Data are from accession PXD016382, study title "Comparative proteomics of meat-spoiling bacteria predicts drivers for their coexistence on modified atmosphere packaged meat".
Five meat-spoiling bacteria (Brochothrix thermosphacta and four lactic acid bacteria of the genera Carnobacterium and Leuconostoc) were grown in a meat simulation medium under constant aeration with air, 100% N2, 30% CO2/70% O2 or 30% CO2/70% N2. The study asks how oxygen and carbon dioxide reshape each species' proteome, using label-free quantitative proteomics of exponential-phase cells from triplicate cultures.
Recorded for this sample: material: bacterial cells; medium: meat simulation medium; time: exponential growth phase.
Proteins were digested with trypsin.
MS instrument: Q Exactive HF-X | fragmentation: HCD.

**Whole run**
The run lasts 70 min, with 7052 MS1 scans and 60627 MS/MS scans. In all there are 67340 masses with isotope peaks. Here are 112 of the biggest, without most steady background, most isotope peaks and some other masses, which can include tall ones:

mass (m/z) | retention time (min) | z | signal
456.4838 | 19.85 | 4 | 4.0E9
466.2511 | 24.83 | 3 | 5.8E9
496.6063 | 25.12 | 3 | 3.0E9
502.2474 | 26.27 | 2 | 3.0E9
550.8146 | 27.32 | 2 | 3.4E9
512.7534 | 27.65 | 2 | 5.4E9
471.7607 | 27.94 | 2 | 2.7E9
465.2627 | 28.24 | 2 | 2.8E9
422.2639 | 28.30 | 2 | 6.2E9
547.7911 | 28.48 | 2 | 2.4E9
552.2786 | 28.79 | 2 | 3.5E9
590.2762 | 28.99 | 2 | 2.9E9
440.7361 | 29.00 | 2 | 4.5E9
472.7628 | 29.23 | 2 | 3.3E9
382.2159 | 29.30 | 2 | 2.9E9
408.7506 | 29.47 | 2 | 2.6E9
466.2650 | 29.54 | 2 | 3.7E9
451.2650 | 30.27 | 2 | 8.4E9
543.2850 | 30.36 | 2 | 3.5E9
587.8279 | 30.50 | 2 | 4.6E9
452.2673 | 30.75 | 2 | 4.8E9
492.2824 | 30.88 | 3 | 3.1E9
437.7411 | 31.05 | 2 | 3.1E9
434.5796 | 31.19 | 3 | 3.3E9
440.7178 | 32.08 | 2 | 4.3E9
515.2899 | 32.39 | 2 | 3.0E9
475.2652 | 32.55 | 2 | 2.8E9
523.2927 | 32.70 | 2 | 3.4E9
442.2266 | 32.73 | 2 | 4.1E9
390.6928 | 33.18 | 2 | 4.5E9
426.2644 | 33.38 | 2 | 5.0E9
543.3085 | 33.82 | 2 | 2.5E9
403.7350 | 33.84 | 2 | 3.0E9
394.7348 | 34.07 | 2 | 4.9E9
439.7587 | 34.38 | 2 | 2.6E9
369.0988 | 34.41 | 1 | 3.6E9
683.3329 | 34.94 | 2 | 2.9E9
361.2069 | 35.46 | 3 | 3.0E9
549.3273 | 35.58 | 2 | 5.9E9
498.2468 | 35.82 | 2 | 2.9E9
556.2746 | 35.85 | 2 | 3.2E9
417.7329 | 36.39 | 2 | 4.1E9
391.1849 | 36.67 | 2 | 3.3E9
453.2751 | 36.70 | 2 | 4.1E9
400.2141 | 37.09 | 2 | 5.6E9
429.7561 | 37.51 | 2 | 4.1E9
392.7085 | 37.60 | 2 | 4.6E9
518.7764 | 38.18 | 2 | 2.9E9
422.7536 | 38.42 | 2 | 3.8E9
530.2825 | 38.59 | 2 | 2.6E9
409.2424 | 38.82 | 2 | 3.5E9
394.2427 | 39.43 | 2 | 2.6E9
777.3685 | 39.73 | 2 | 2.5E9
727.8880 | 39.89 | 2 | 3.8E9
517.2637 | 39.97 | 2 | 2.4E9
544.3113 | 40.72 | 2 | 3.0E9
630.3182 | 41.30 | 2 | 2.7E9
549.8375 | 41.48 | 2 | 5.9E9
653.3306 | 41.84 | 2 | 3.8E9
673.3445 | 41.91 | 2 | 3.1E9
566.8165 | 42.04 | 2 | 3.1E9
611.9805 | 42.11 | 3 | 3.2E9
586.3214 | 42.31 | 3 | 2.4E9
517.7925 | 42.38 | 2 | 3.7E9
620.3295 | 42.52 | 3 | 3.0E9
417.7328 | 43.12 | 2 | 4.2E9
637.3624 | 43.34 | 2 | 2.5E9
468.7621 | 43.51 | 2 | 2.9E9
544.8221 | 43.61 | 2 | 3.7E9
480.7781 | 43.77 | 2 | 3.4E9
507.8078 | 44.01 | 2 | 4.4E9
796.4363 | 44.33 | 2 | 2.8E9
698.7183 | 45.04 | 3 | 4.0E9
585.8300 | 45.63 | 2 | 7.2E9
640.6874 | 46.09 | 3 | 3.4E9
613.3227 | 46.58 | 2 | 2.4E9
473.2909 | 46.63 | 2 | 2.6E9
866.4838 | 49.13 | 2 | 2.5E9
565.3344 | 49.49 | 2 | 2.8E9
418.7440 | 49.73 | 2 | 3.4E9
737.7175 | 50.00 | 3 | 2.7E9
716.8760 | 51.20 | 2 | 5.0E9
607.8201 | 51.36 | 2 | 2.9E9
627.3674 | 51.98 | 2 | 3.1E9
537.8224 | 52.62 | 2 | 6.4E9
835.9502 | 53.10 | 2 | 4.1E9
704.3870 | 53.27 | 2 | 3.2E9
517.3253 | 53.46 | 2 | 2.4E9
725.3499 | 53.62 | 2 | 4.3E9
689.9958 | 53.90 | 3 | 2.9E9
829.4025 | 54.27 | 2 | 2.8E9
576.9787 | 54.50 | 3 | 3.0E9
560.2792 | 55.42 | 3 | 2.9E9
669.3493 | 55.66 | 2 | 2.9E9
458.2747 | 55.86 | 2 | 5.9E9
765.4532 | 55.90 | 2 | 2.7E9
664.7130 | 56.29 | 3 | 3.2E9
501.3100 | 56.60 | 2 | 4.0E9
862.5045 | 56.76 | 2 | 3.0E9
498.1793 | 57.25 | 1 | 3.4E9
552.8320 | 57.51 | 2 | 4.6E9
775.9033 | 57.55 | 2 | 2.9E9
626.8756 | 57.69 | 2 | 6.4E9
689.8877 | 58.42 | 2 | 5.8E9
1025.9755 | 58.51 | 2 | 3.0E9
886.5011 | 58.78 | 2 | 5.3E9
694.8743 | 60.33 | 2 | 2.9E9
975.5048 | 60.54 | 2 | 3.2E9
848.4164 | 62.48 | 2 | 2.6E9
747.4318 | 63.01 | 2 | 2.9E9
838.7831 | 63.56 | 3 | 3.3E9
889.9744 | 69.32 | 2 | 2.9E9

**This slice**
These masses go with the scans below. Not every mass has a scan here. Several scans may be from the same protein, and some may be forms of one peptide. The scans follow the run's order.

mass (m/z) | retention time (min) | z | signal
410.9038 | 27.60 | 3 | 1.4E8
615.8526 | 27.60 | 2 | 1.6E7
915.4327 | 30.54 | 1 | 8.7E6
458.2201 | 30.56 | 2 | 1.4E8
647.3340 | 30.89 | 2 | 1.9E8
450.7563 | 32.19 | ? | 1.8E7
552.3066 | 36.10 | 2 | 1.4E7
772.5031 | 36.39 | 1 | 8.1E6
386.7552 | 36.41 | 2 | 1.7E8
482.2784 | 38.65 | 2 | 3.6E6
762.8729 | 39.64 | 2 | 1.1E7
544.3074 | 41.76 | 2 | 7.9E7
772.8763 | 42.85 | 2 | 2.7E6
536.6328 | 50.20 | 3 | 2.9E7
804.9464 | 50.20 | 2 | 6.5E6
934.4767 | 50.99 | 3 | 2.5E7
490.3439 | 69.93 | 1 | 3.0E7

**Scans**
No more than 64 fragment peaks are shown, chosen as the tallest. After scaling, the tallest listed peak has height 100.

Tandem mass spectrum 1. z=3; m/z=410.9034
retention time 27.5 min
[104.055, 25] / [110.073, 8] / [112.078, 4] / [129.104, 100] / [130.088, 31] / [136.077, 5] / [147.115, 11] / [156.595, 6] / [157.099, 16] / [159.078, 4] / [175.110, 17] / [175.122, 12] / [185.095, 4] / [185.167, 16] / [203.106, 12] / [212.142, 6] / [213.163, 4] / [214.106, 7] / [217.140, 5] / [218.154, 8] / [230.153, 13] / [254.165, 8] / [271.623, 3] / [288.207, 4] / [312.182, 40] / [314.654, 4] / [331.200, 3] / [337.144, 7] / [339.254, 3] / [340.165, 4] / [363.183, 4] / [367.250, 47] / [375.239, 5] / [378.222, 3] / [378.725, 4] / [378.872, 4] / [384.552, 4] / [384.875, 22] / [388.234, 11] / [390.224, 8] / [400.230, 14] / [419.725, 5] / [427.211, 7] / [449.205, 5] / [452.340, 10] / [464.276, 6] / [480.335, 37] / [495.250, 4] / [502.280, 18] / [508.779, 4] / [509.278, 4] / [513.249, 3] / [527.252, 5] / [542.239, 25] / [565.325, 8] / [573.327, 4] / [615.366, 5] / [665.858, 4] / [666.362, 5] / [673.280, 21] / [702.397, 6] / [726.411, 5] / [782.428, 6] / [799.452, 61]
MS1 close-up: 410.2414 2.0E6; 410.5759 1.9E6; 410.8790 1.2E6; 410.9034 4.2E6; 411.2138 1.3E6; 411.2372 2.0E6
Putative peptide: TTTKPSLNNVR [firm, 99%]
Annotation:
175.110  a2
175.122  y1
185.095  b2-H2O
203.106  b2
331.200  internal-TTK
388.234  y3
400.230  y7^2+
464.276  y8^2+
502.280  y4
565.325  y10^2+
615.366  y5
702.397  y6
782.428  y7-NH3
799.452  y7

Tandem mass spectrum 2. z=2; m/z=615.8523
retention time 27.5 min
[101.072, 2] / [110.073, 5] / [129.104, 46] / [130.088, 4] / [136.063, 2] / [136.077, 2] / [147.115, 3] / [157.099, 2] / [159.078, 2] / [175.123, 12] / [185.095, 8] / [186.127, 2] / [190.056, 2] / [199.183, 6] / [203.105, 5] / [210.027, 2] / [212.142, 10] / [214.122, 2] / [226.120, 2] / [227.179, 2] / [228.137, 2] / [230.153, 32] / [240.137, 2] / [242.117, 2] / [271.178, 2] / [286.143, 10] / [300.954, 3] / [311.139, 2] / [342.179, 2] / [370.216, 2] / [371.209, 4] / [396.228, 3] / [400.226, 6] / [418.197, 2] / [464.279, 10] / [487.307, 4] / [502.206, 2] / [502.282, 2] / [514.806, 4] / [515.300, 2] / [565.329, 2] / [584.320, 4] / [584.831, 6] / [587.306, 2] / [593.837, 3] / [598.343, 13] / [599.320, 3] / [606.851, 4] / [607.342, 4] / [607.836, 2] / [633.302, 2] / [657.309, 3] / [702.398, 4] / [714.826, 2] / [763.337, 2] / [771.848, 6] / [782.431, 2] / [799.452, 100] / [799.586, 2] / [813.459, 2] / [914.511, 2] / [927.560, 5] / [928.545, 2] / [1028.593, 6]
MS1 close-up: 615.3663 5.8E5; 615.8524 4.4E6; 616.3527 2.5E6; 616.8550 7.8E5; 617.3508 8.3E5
Same neutral mass as scan 1, at another charge and at about the same time. The peaks in common include scan 1's b2, y1, y4, y6, y7, y7^2+, y8^2+ and y10^2+.
Putative peptide: TTTKPSLNNVR [firm, 99%]
Annotation:
175.123  y1
185.095  b2-H2O
186.127  internal-NV-CO
203.105  b2
212.142  internal-TK-H2O
214.122  internal-NV
228.137  internal-LN
230.153  internal-TK
286.143  b3-H2O
342.179  internal-LNN
371.209  y3-NH3
400.226  y7^2+
464.279  y8^2+
502.282  y4
514.806  y9^2+
565.329  y10^2+
598.343  y5-NH3
599.320  b6-NH3
606.851  precursor-H2O^2+
607.342  precursor-NH3^2+
702.398  y6
782.431  y7-NH3
799.452  y7
927.560  y8
1028.593  y9

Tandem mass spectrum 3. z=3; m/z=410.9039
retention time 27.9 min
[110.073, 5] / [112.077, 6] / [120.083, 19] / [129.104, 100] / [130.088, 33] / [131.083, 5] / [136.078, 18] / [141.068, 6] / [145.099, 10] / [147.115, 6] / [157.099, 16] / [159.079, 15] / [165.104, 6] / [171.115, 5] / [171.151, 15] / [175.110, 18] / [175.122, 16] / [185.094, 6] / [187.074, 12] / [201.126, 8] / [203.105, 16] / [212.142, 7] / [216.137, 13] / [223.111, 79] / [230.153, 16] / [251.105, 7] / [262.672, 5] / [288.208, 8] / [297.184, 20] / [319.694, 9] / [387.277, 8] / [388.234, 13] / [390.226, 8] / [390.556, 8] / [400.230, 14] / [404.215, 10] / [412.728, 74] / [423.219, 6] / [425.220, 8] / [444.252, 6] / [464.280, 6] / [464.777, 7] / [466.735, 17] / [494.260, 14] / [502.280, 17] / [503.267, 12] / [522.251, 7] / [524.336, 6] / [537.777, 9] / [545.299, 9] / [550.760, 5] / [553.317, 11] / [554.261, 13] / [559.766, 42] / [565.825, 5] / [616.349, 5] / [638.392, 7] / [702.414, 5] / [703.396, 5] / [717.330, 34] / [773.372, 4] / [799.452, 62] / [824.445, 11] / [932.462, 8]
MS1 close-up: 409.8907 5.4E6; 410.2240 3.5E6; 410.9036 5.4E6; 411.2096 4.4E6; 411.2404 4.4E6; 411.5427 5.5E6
Same neutral mass as scan 2, at another charge and at about the same time. The peaks in common include that scan's b2, y1, y4, y7, y7^2+ and y8^2+.
Putative peptide: TTTKPSLNNVR [firm, 99%]
Annotation:
175.110  a2
175.122  y1
185.094  b2-H2O
203.105  b2
388.234  y3
400.230  y7^2+
464.280  y8^2+
502.280  y4
799.452  y7

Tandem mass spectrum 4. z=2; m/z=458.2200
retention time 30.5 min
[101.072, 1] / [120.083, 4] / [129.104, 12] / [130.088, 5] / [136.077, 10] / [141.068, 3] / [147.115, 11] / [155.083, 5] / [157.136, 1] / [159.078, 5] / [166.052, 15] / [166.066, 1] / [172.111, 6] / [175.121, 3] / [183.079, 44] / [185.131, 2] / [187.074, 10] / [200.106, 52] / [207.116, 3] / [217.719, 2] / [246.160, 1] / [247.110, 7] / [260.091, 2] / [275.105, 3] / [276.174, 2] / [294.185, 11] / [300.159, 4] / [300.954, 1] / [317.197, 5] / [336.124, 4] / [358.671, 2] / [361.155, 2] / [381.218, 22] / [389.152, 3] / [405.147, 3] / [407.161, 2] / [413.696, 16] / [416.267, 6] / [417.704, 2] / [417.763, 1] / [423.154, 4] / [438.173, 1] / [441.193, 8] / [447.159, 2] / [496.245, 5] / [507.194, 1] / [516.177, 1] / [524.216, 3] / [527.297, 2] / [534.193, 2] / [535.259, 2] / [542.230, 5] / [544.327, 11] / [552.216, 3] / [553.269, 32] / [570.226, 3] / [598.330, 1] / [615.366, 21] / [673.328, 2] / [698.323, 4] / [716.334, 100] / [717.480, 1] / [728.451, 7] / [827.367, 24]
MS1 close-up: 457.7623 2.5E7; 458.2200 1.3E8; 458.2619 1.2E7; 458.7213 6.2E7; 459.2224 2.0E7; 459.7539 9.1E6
Putative peptide: AQYGDSFK [firm, 99%]
Annotation:
101.072  imm Q
120.083  imm F
129.104  y1-H2O
130.088  y1-NH3
136.077  imm Y
147.115  y1
172.111  a2
183.079  b2-NH3
200.106  b2
260.091  internal-GDS
276.174  y2-H2O
294.185  y2
336.124  internal-YGD
358.671  y6^2+
381.218  y3
407.161  internal-GDSF
413.696  y7-H2O^2+
423.154  internal-YGDS
496.245  y4
535.259  y5-H2O
553.269  y5
698.323  y6-H2O
716.334  y6
827.367  y7-NH3
Likely interfering peptide: GEIAQVAAR, 2+, precursor 457.76. Ions: y1 175.121, b2 187.074, y2 246.160, b3 300.159, y3 317.197, y4 416.267, y5 544.327, b6 598.330, y6 615.366, y7 728.451

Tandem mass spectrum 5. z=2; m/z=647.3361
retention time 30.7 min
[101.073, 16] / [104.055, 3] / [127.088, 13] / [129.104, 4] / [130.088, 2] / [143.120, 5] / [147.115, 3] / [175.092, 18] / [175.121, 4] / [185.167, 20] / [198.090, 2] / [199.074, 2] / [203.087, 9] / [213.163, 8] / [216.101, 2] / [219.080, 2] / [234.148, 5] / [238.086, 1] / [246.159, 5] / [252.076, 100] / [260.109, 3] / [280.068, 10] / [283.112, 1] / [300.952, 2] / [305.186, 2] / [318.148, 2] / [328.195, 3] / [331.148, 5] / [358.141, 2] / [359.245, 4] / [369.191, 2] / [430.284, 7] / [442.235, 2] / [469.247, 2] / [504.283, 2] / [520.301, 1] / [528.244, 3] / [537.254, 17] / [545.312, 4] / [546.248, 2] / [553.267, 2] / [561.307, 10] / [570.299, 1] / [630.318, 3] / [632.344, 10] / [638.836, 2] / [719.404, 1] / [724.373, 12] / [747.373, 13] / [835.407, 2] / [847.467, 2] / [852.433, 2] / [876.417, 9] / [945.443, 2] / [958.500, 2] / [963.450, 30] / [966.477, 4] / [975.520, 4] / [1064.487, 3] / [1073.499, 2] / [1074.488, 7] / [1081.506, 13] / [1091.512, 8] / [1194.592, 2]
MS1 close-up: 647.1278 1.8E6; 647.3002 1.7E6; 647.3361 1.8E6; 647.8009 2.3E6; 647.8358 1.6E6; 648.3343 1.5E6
Putative peptide: VLDNQYGGNVSK [firm, 99%]
Annotation:
101.073  imm Q
129.104  y1-H2O
130.088  y1-NH3
147.115  y1
185.167  a2
213.163  b2
234.148  y2
328.195  b3
442.235  b4
504.283  y5
553.267  b5-NH3
561.307  y6
570.299  b5
724.373  y7
835.407  y8-NH3
852.433  y8
966.477  y9
1064.487  y10-NH3
1081.506  y10
1194.592  y11
Likely interfering peptide: AMQSEDSDALAR, 2+, precursor 647.30. Ions: y1 175.121, b2 203.087, y2 246.159, b3 331.148, y3 359.245, y4 430.284, y5 545.312, y6 632.344, y7 747.373, y8 876.417, y9 963.450, y10 1091.512

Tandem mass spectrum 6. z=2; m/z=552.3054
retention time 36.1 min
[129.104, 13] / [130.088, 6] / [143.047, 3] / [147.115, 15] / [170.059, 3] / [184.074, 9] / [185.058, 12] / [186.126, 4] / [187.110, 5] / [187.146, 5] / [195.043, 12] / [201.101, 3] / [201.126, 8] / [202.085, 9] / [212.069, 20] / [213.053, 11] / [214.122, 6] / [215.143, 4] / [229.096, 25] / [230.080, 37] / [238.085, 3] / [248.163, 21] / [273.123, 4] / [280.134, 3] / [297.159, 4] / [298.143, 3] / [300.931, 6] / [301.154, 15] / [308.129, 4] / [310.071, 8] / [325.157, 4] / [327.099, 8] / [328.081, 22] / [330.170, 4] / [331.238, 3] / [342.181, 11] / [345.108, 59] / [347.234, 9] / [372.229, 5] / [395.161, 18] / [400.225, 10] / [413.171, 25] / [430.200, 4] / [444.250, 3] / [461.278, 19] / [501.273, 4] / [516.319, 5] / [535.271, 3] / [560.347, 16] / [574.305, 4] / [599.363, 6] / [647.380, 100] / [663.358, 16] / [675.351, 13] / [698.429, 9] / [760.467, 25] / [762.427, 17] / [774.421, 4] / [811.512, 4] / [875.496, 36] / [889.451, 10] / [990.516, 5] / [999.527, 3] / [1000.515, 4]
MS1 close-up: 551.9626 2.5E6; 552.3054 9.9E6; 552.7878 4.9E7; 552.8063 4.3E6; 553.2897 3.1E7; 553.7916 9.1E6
Putative peptide: NNLVM[Oxidation]NAAIK [firm, 99%]
Annotation:
129.104  y1-H2O
130.088  y1-NH3
147.115  y1
201.101  a2
212.069  b2-NH3
229.096  b2
325.157  b3-NH3
331.238  y3
342.181  b3
516.319  y5
663.358  y6
698.429  y7-CH4SO
762.427  y7
811.512  y8-CH4SO
Likely interfering peptide: DNDISVNVTK, 2+, precursor 552.79. Ions: b2 230.080, y2 248.163, b3 345.108, y3 347.234, y4 461.278, y5 560.347, y6 647.380, y7 760.467, y8 875.496

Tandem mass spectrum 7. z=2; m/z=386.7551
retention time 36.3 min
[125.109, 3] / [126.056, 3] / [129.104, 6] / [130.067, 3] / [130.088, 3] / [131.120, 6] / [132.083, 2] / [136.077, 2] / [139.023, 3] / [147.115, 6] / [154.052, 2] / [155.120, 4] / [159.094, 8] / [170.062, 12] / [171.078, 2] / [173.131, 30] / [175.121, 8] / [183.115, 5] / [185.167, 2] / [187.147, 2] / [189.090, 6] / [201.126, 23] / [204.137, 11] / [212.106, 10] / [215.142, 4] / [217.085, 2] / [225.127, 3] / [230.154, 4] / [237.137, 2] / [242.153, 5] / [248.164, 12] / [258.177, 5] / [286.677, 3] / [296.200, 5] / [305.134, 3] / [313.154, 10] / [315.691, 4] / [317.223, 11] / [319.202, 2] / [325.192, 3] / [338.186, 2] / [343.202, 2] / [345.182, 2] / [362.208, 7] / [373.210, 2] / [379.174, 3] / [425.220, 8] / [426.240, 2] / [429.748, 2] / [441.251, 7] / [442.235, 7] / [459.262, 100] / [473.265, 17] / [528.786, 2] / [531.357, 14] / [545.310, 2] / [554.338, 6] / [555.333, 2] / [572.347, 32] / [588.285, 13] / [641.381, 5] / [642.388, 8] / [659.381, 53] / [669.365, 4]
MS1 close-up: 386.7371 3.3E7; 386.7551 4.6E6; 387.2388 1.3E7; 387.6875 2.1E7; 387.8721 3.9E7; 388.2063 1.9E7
Putative peptide: IQTIIGK [good, 90%]
Annotation:
129.104  y1-H2O
130.088  y1-NH3
147.115  y1
204.137  y2
225.127  b2-NH3
242.153  b2
317.223  y3
325.192  b3-H2O
343.202  b3
531.357  y5
642.388  y6-NH3

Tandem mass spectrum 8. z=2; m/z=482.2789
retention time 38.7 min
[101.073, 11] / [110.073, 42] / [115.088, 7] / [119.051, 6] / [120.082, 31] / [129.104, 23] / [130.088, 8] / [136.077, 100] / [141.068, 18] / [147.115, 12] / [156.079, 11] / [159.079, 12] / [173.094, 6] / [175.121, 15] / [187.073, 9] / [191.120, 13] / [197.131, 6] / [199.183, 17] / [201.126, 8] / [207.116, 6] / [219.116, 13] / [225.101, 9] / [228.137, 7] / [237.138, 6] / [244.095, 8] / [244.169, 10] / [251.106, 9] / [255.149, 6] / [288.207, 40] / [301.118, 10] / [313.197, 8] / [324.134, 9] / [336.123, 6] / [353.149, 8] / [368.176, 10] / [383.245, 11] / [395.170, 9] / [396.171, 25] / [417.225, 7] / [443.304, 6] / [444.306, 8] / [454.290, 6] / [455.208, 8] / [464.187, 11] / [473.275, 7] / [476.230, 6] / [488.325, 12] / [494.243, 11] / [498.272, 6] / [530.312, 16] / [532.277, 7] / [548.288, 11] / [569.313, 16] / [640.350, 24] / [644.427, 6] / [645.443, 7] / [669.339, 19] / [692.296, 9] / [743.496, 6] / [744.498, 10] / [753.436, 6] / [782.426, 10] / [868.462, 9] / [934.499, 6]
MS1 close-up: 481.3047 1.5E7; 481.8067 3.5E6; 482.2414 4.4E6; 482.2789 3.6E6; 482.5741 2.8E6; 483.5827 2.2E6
Putative peptide: not identified

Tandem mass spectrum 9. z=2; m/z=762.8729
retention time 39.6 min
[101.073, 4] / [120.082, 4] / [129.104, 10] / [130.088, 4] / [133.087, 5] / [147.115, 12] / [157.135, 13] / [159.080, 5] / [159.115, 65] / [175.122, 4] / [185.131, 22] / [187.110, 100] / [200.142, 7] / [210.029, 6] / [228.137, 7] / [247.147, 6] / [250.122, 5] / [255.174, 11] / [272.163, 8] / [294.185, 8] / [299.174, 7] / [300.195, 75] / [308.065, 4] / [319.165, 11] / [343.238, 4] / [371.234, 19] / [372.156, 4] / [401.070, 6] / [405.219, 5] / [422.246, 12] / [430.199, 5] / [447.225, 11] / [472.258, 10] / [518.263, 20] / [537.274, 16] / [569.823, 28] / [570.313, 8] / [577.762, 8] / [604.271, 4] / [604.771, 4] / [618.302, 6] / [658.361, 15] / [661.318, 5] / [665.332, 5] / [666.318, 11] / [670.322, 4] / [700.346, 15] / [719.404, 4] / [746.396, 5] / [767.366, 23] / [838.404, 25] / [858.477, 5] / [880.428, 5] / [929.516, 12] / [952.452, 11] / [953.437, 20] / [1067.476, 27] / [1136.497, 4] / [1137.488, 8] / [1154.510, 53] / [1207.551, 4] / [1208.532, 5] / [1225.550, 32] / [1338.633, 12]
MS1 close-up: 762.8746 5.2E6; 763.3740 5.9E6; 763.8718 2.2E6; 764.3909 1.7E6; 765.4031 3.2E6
Putative peptide: SVLASNN[Deamidated]ATEDQFK [fair, 80%] / SVLASN[Deamidated]NATEDQFK [speculative, 15%]
These differ only in where the modification sits.
Annotation under the best match:
101.073  imm Q
120.082  imm F
129.104  y1-H2O
130.088  y1-NH3
147.115  y1
157.135  internal-LA-CO
159.080  internal-AS
159.115  a2
185.131  internal-LA
187.110  b2
272.163  internal-LAS
294.185  y2
300.195  b3
343.238  a4
371.234  b4
405.219  y3-NH3
422.246  y3
537.274  y4
577.762  y10^2+
604.271  y11-H2O^2+
604.771  y11-H2O^2+ M+1
666.318  y5
767.366  y6
838.404  y7
953.437  y8
1067.476  y9
1136.497  y10-H2O
1137.488  y10-NH3
1154.510  y10
1208.532  y11-NH3
1225.550  y11
1338.633  y12

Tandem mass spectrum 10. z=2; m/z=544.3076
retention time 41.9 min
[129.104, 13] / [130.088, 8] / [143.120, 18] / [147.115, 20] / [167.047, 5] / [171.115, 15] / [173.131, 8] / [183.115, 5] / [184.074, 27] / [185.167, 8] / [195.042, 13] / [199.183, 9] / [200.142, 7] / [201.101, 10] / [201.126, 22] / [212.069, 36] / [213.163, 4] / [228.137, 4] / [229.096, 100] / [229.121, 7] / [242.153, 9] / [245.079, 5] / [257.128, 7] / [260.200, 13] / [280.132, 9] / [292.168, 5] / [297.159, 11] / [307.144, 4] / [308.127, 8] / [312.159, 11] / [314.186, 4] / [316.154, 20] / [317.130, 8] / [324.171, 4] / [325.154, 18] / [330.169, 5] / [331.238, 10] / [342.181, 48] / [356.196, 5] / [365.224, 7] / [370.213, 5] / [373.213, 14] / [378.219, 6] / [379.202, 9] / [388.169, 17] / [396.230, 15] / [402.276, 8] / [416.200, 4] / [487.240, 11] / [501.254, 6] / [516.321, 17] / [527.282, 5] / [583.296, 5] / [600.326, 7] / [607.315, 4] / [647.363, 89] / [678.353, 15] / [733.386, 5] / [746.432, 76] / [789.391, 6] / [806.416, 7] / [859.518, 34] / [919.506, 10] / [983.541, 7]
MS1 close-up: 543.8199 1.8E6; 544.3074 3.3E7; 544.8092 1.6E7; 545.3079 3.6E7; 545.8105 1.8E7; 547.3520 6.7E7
Against scan 6, the neutral mass is about 16.00 Da lighter. The peaks in common include that scan's b2, b3, y1, y3 and y5. Moved by the same mass: that scan's y6 to 647.363, y7 to 746.432.
Putative peptide: NNLVMNAAIK [firm, 99%]
Annotation:
129.104  y1-H2O
130.088  y1-NH3
147.115  y1
185.167  internal-LV-CO
200.142  internal-NL-CO
201.101  a2
212.069  b2-NH3
213.163  internal-LV
228.137  internal-NL
229.096  b2
257.128  internal-NAA
260.200  y2
314.186  a3
317.130  internal-MNA
324.171  b3-H2O
325.154  b3-NH3
331.238  y3
342.181  b3
370.213  internal-NAAI
388.169  internal-MNAA
402.276  y4
416.200  internal-VMNA
516.321  y5
647.363  y6
746.432  y7
859.518  y8

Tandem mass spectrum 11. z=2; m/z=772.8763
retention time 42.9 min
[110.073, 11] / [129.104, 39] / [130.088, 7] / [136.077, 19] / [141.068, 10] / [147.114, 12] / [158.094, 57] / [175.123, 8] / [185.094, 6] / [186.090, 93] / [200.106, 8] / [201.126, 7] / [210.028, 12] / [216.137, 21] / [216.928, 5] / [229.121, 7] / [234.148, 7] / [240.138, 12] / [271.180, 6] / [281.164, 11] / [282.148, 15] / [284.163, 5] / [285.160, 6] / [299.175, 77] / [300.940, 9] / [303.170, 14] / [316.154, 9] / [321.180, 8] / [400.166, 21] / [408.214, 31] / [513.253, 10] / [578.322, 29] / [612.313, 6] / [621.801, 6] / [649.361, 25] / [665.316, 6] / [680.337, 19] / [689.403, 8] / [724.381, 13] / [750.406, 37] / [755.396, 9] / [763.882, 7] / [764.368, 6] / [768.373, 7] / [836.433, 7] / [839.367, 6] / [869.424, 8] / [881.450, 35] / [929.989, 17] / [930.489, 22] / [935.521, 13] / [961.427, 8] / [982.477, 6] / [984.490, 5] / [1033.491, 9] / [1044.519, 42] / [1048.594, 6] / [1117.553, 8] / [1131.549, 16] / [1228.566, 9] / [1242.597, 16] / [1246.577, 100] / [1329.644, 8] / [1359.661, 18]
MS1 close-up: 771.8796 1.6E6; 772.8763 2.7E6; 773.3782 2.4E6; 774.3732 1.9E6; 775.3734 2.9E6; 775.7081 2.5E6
Putative peptide: NALN[Deamidated]SYMTAGISSSK [firm, 99%]
Annotation:
129.104  y1-H2O
130.088  y1-NH3
136.077  imm Y
147.114  y1
158.094  a2
186.090  b2
201.126  internal-IS
216.137  y2-H2O
229.121  internal-LN[Deamidated]
234.148  y2
271.180  a3
281.164  b3-H2O
282.148  b3-NH3
299.175  b3
303.170  y3-H2O
316.154  internal-LN[Deamidated]S
321.180  y3
408.214  y4
578.322  y6
649.361  y7
680.337  y13^2+
750.406  y8
764.368  precursor-NH3^2+
881.450  y9
1044.519  y10
1131.549  y11
1228.566  y12-H2O
1246.577  y12
1359.661  y13

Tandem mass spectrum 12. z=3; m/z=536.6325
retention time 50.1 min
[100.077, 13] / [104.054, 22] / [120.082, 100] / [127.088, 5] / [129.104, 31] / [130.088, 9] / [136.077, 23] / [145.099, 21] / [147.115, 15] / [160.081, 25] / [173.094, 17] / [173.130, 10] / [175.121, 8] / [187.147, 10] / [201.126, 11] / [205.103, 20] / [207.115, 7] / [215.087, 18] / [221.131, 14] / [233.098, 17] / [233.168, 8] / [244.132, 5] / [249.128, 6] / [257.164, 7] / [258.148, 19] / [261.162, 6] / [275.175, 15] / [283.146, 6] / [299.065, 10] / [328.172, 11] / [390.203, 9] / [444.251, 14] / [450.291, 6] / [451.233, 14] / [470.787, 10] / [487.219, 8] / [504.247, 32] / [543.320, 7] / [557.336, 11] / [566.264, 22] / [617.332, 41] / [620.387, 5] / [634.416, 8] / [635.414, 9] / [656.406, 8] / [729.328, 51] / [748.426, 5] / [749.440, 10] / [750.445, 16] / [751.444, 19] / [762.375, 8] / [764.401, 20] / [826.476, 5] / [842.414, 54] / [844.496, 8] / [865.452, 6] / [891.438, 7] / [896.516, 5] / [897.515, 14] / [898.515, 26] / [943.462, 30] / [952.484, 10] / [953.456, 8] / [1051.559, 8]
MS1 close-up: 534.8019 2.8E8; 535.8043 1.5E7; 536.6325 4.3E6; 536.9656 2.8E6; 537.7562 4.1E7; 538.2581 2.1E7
Putative peptide: LSDKIVSTFLNDQK [firm, 99%]
Annotation:
120.082  imm F
129.104  y1-H2O
130.088  y1-NH3
147.115  y1
173.130  a2
201.126  b2
257.164  y2-H2O
258.148  y2-NH3
275.175  y2
390.203  y3
444.251  b4
487.219  y4-NH3
504.247  y4
557.336  b5
617.332  y5
656.406  b6
764.401  y6
826.476  b8-H2O
844.496  b8
865.452  y7
952.484  y8
1051.559  y9

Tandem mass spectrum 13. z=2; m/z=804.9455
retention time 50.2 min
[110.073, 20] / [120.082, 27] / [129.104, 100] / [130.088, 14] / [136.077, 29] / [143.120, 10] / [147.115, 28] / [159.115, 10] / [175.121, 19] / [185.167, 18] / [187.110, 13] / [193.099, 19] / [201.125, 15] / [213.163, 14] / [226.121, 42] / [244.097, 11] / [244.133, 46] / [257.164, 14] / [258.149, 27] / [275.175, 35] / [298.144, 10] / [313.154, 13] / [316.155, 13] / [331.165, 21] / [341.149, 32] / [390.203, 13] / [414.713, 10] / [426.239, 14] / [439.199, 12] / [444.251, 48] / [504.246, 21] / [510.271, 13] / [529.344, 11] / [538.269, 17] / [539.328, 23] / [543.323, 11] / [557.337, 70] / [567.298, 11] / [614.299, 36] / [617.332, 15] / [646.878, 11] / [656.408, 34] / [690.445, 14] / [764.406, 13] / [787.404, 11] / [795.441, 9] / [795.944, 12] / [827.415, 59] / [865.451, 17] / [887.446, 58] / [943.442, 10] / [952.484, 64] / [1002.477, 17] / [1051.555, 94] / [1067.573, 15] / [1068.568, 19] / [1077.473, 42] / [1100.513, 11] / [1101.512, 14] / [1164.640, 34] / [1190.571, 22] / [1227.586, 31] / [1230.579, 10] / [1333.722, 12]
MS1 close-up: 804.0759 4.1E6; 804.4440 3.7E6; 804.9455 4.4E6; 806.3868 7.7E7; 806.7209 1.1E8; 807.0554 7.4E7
Putative peptide: LSDKIVSTFLNDQK as its M+1 isotope [firm, 99%]
Annotation:
120.082  imm F
129.104  y1-H2O
130.088  y1-NH3
147.115  y1
159.115  internal-VS-CO
185.167  internal-IV-CO
187.110  internal-VS
201.125  b2
213.163  internal-IV
244.097  internal-DQ
244.133  internal-DK
257.164  y2-H2O
258.149  y2-NH3
275.175  y2
298.144  b3-H2O
313.154  internal-SDK-H2O
316.155  b3
331.165  internal-SDK
390.203  y3
426.239  b4-H2O
444.251  b4
504.246  y4
529.344  a5
539.328  b5-H2O
557.337  b5
617.332  y5
646.878  y11^2+
656.408  b6
764.406  y6
795.441  precursor-H2O^2+
795.944  precursor-H2O^2+ M+1
865.451  y7
952.484  y8
1051.555  y9
1164.640  y10
1333.722  b12

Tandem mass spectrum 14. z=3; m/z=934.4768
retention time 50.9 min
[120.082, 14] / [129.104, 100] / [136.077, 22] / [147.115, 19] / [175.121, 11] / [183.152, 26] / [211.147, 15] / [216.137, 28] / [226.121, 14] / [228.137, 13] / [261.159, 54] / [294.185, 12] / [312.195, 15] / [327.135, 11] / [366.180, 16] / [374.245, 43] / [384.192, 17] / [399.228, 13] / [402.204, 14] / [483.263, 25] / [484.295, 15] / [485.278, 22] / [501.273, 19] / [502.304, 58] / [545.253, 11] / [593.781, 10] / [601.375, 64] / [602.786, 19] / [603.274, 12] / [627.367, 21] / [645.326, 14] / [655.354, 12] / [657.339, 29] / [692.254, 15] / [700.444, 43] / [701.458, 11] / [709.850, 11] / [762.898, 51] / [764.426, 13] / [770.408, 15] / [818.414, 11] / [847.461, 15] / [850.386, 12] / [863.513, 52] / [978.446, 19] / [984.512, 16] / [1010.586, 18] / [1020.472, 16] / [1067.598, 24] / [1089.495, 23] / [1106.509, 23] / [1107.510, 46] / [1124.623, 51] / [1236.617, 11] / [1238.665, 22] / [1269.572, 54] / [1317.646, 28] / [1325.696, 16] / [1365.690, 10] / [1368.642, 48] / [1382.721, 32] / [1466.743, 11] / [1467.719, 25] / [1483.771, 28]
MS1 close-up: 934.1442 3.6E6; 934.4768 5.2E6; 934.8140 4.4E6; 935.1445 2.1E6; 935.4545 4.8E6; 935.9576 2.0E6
Putative peptide: LSKPNDYSDSPITGSNGGFYVVQLNK as its M+1 isotope [firm, 99%]
Annotation:
120.082  imm F
129.104  y1-H2O
136.077  imm Y
147.115  y1
183.152  internal-PI-CO
211.147  internal-PI
216.137  internal-SK
228.137  internal-VQ
261.159  y2
312.195  b3-NH3
327.135  internal-PND
374.245  y3
399.228  internal-SPIT
484.295  y4-H2O
485.278  y4-NH3
502.304  y4
545.253  b10-H2O^2+
593.781  b11-H2O^2+
601.375  y5
602.786  b11^2+
655.354  b6
700.444  y6
709.850  b13^2+
818.414  b7
847.461  y16^2+
863.513  y7
1010.586  y8
1020.472  b9
1067.598  y9
1089.495  b10-H2O
1107.510  b10
1124.623  y10
1238.665  y11
1317.646  b12
1325.696  y12
1365.690  y13-NH3
1382.721  y13
1466.743  y14-NH3
1483.771  y14

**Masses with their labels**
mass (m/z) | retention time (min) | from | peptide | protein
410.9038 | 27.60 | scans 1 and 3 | TTTKPSLNNVR | prsA
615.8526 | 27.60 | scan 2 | TTTKPSLNNVR | prsA
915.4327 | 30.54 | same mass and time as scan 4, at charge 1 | AQYGDSFK | prsA
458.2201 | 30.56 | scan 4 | AQYGDSFK | prsA
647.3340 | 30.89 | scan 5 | VLDNQYGGNVSK | prsA
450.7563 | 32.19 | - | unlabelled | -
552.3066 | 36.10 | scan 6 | NNLVM[Oxidation]NAAIK | prsA
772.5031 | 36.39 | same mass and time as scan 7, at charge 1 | IQTIIGK | prsA
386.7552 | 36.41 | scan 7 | IQTIIGK | prsA
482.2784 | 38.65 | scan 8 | unlabelled | -
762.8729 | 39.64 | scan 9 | SVLASNN[Deamidated]ATEDQFK (site uncertain) | prsA
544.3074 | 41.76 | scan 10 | NNLVMNAAIK | prsA
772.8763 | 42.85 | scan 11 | NALN[Deamidated]SYMTAGISSSK | prsA
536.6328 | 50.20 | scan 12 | LSDKIVSTFLNDQK | prsA
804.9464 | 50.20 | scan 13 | LSDKIVSTFLNDQK as its M+1 isotope | prsA
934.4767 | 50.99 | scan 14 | LSKPNDYSDSPITGSNGGFYVVQLNK as its M+1 isotope | prsA
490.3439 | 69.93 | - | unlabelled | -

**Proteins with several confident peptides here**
- Scans 1, 2, 3, 4, 5, 6, 7, 9, 10, 11, 12, 13 and 14: 9 peptides of Foldase protein PrsA (prsA, A0AB35FX26). These scans cover residues 63-74, 86-107, 112-121, 209-245, 248-261, 266-272 and 288-302 of its 302 residues.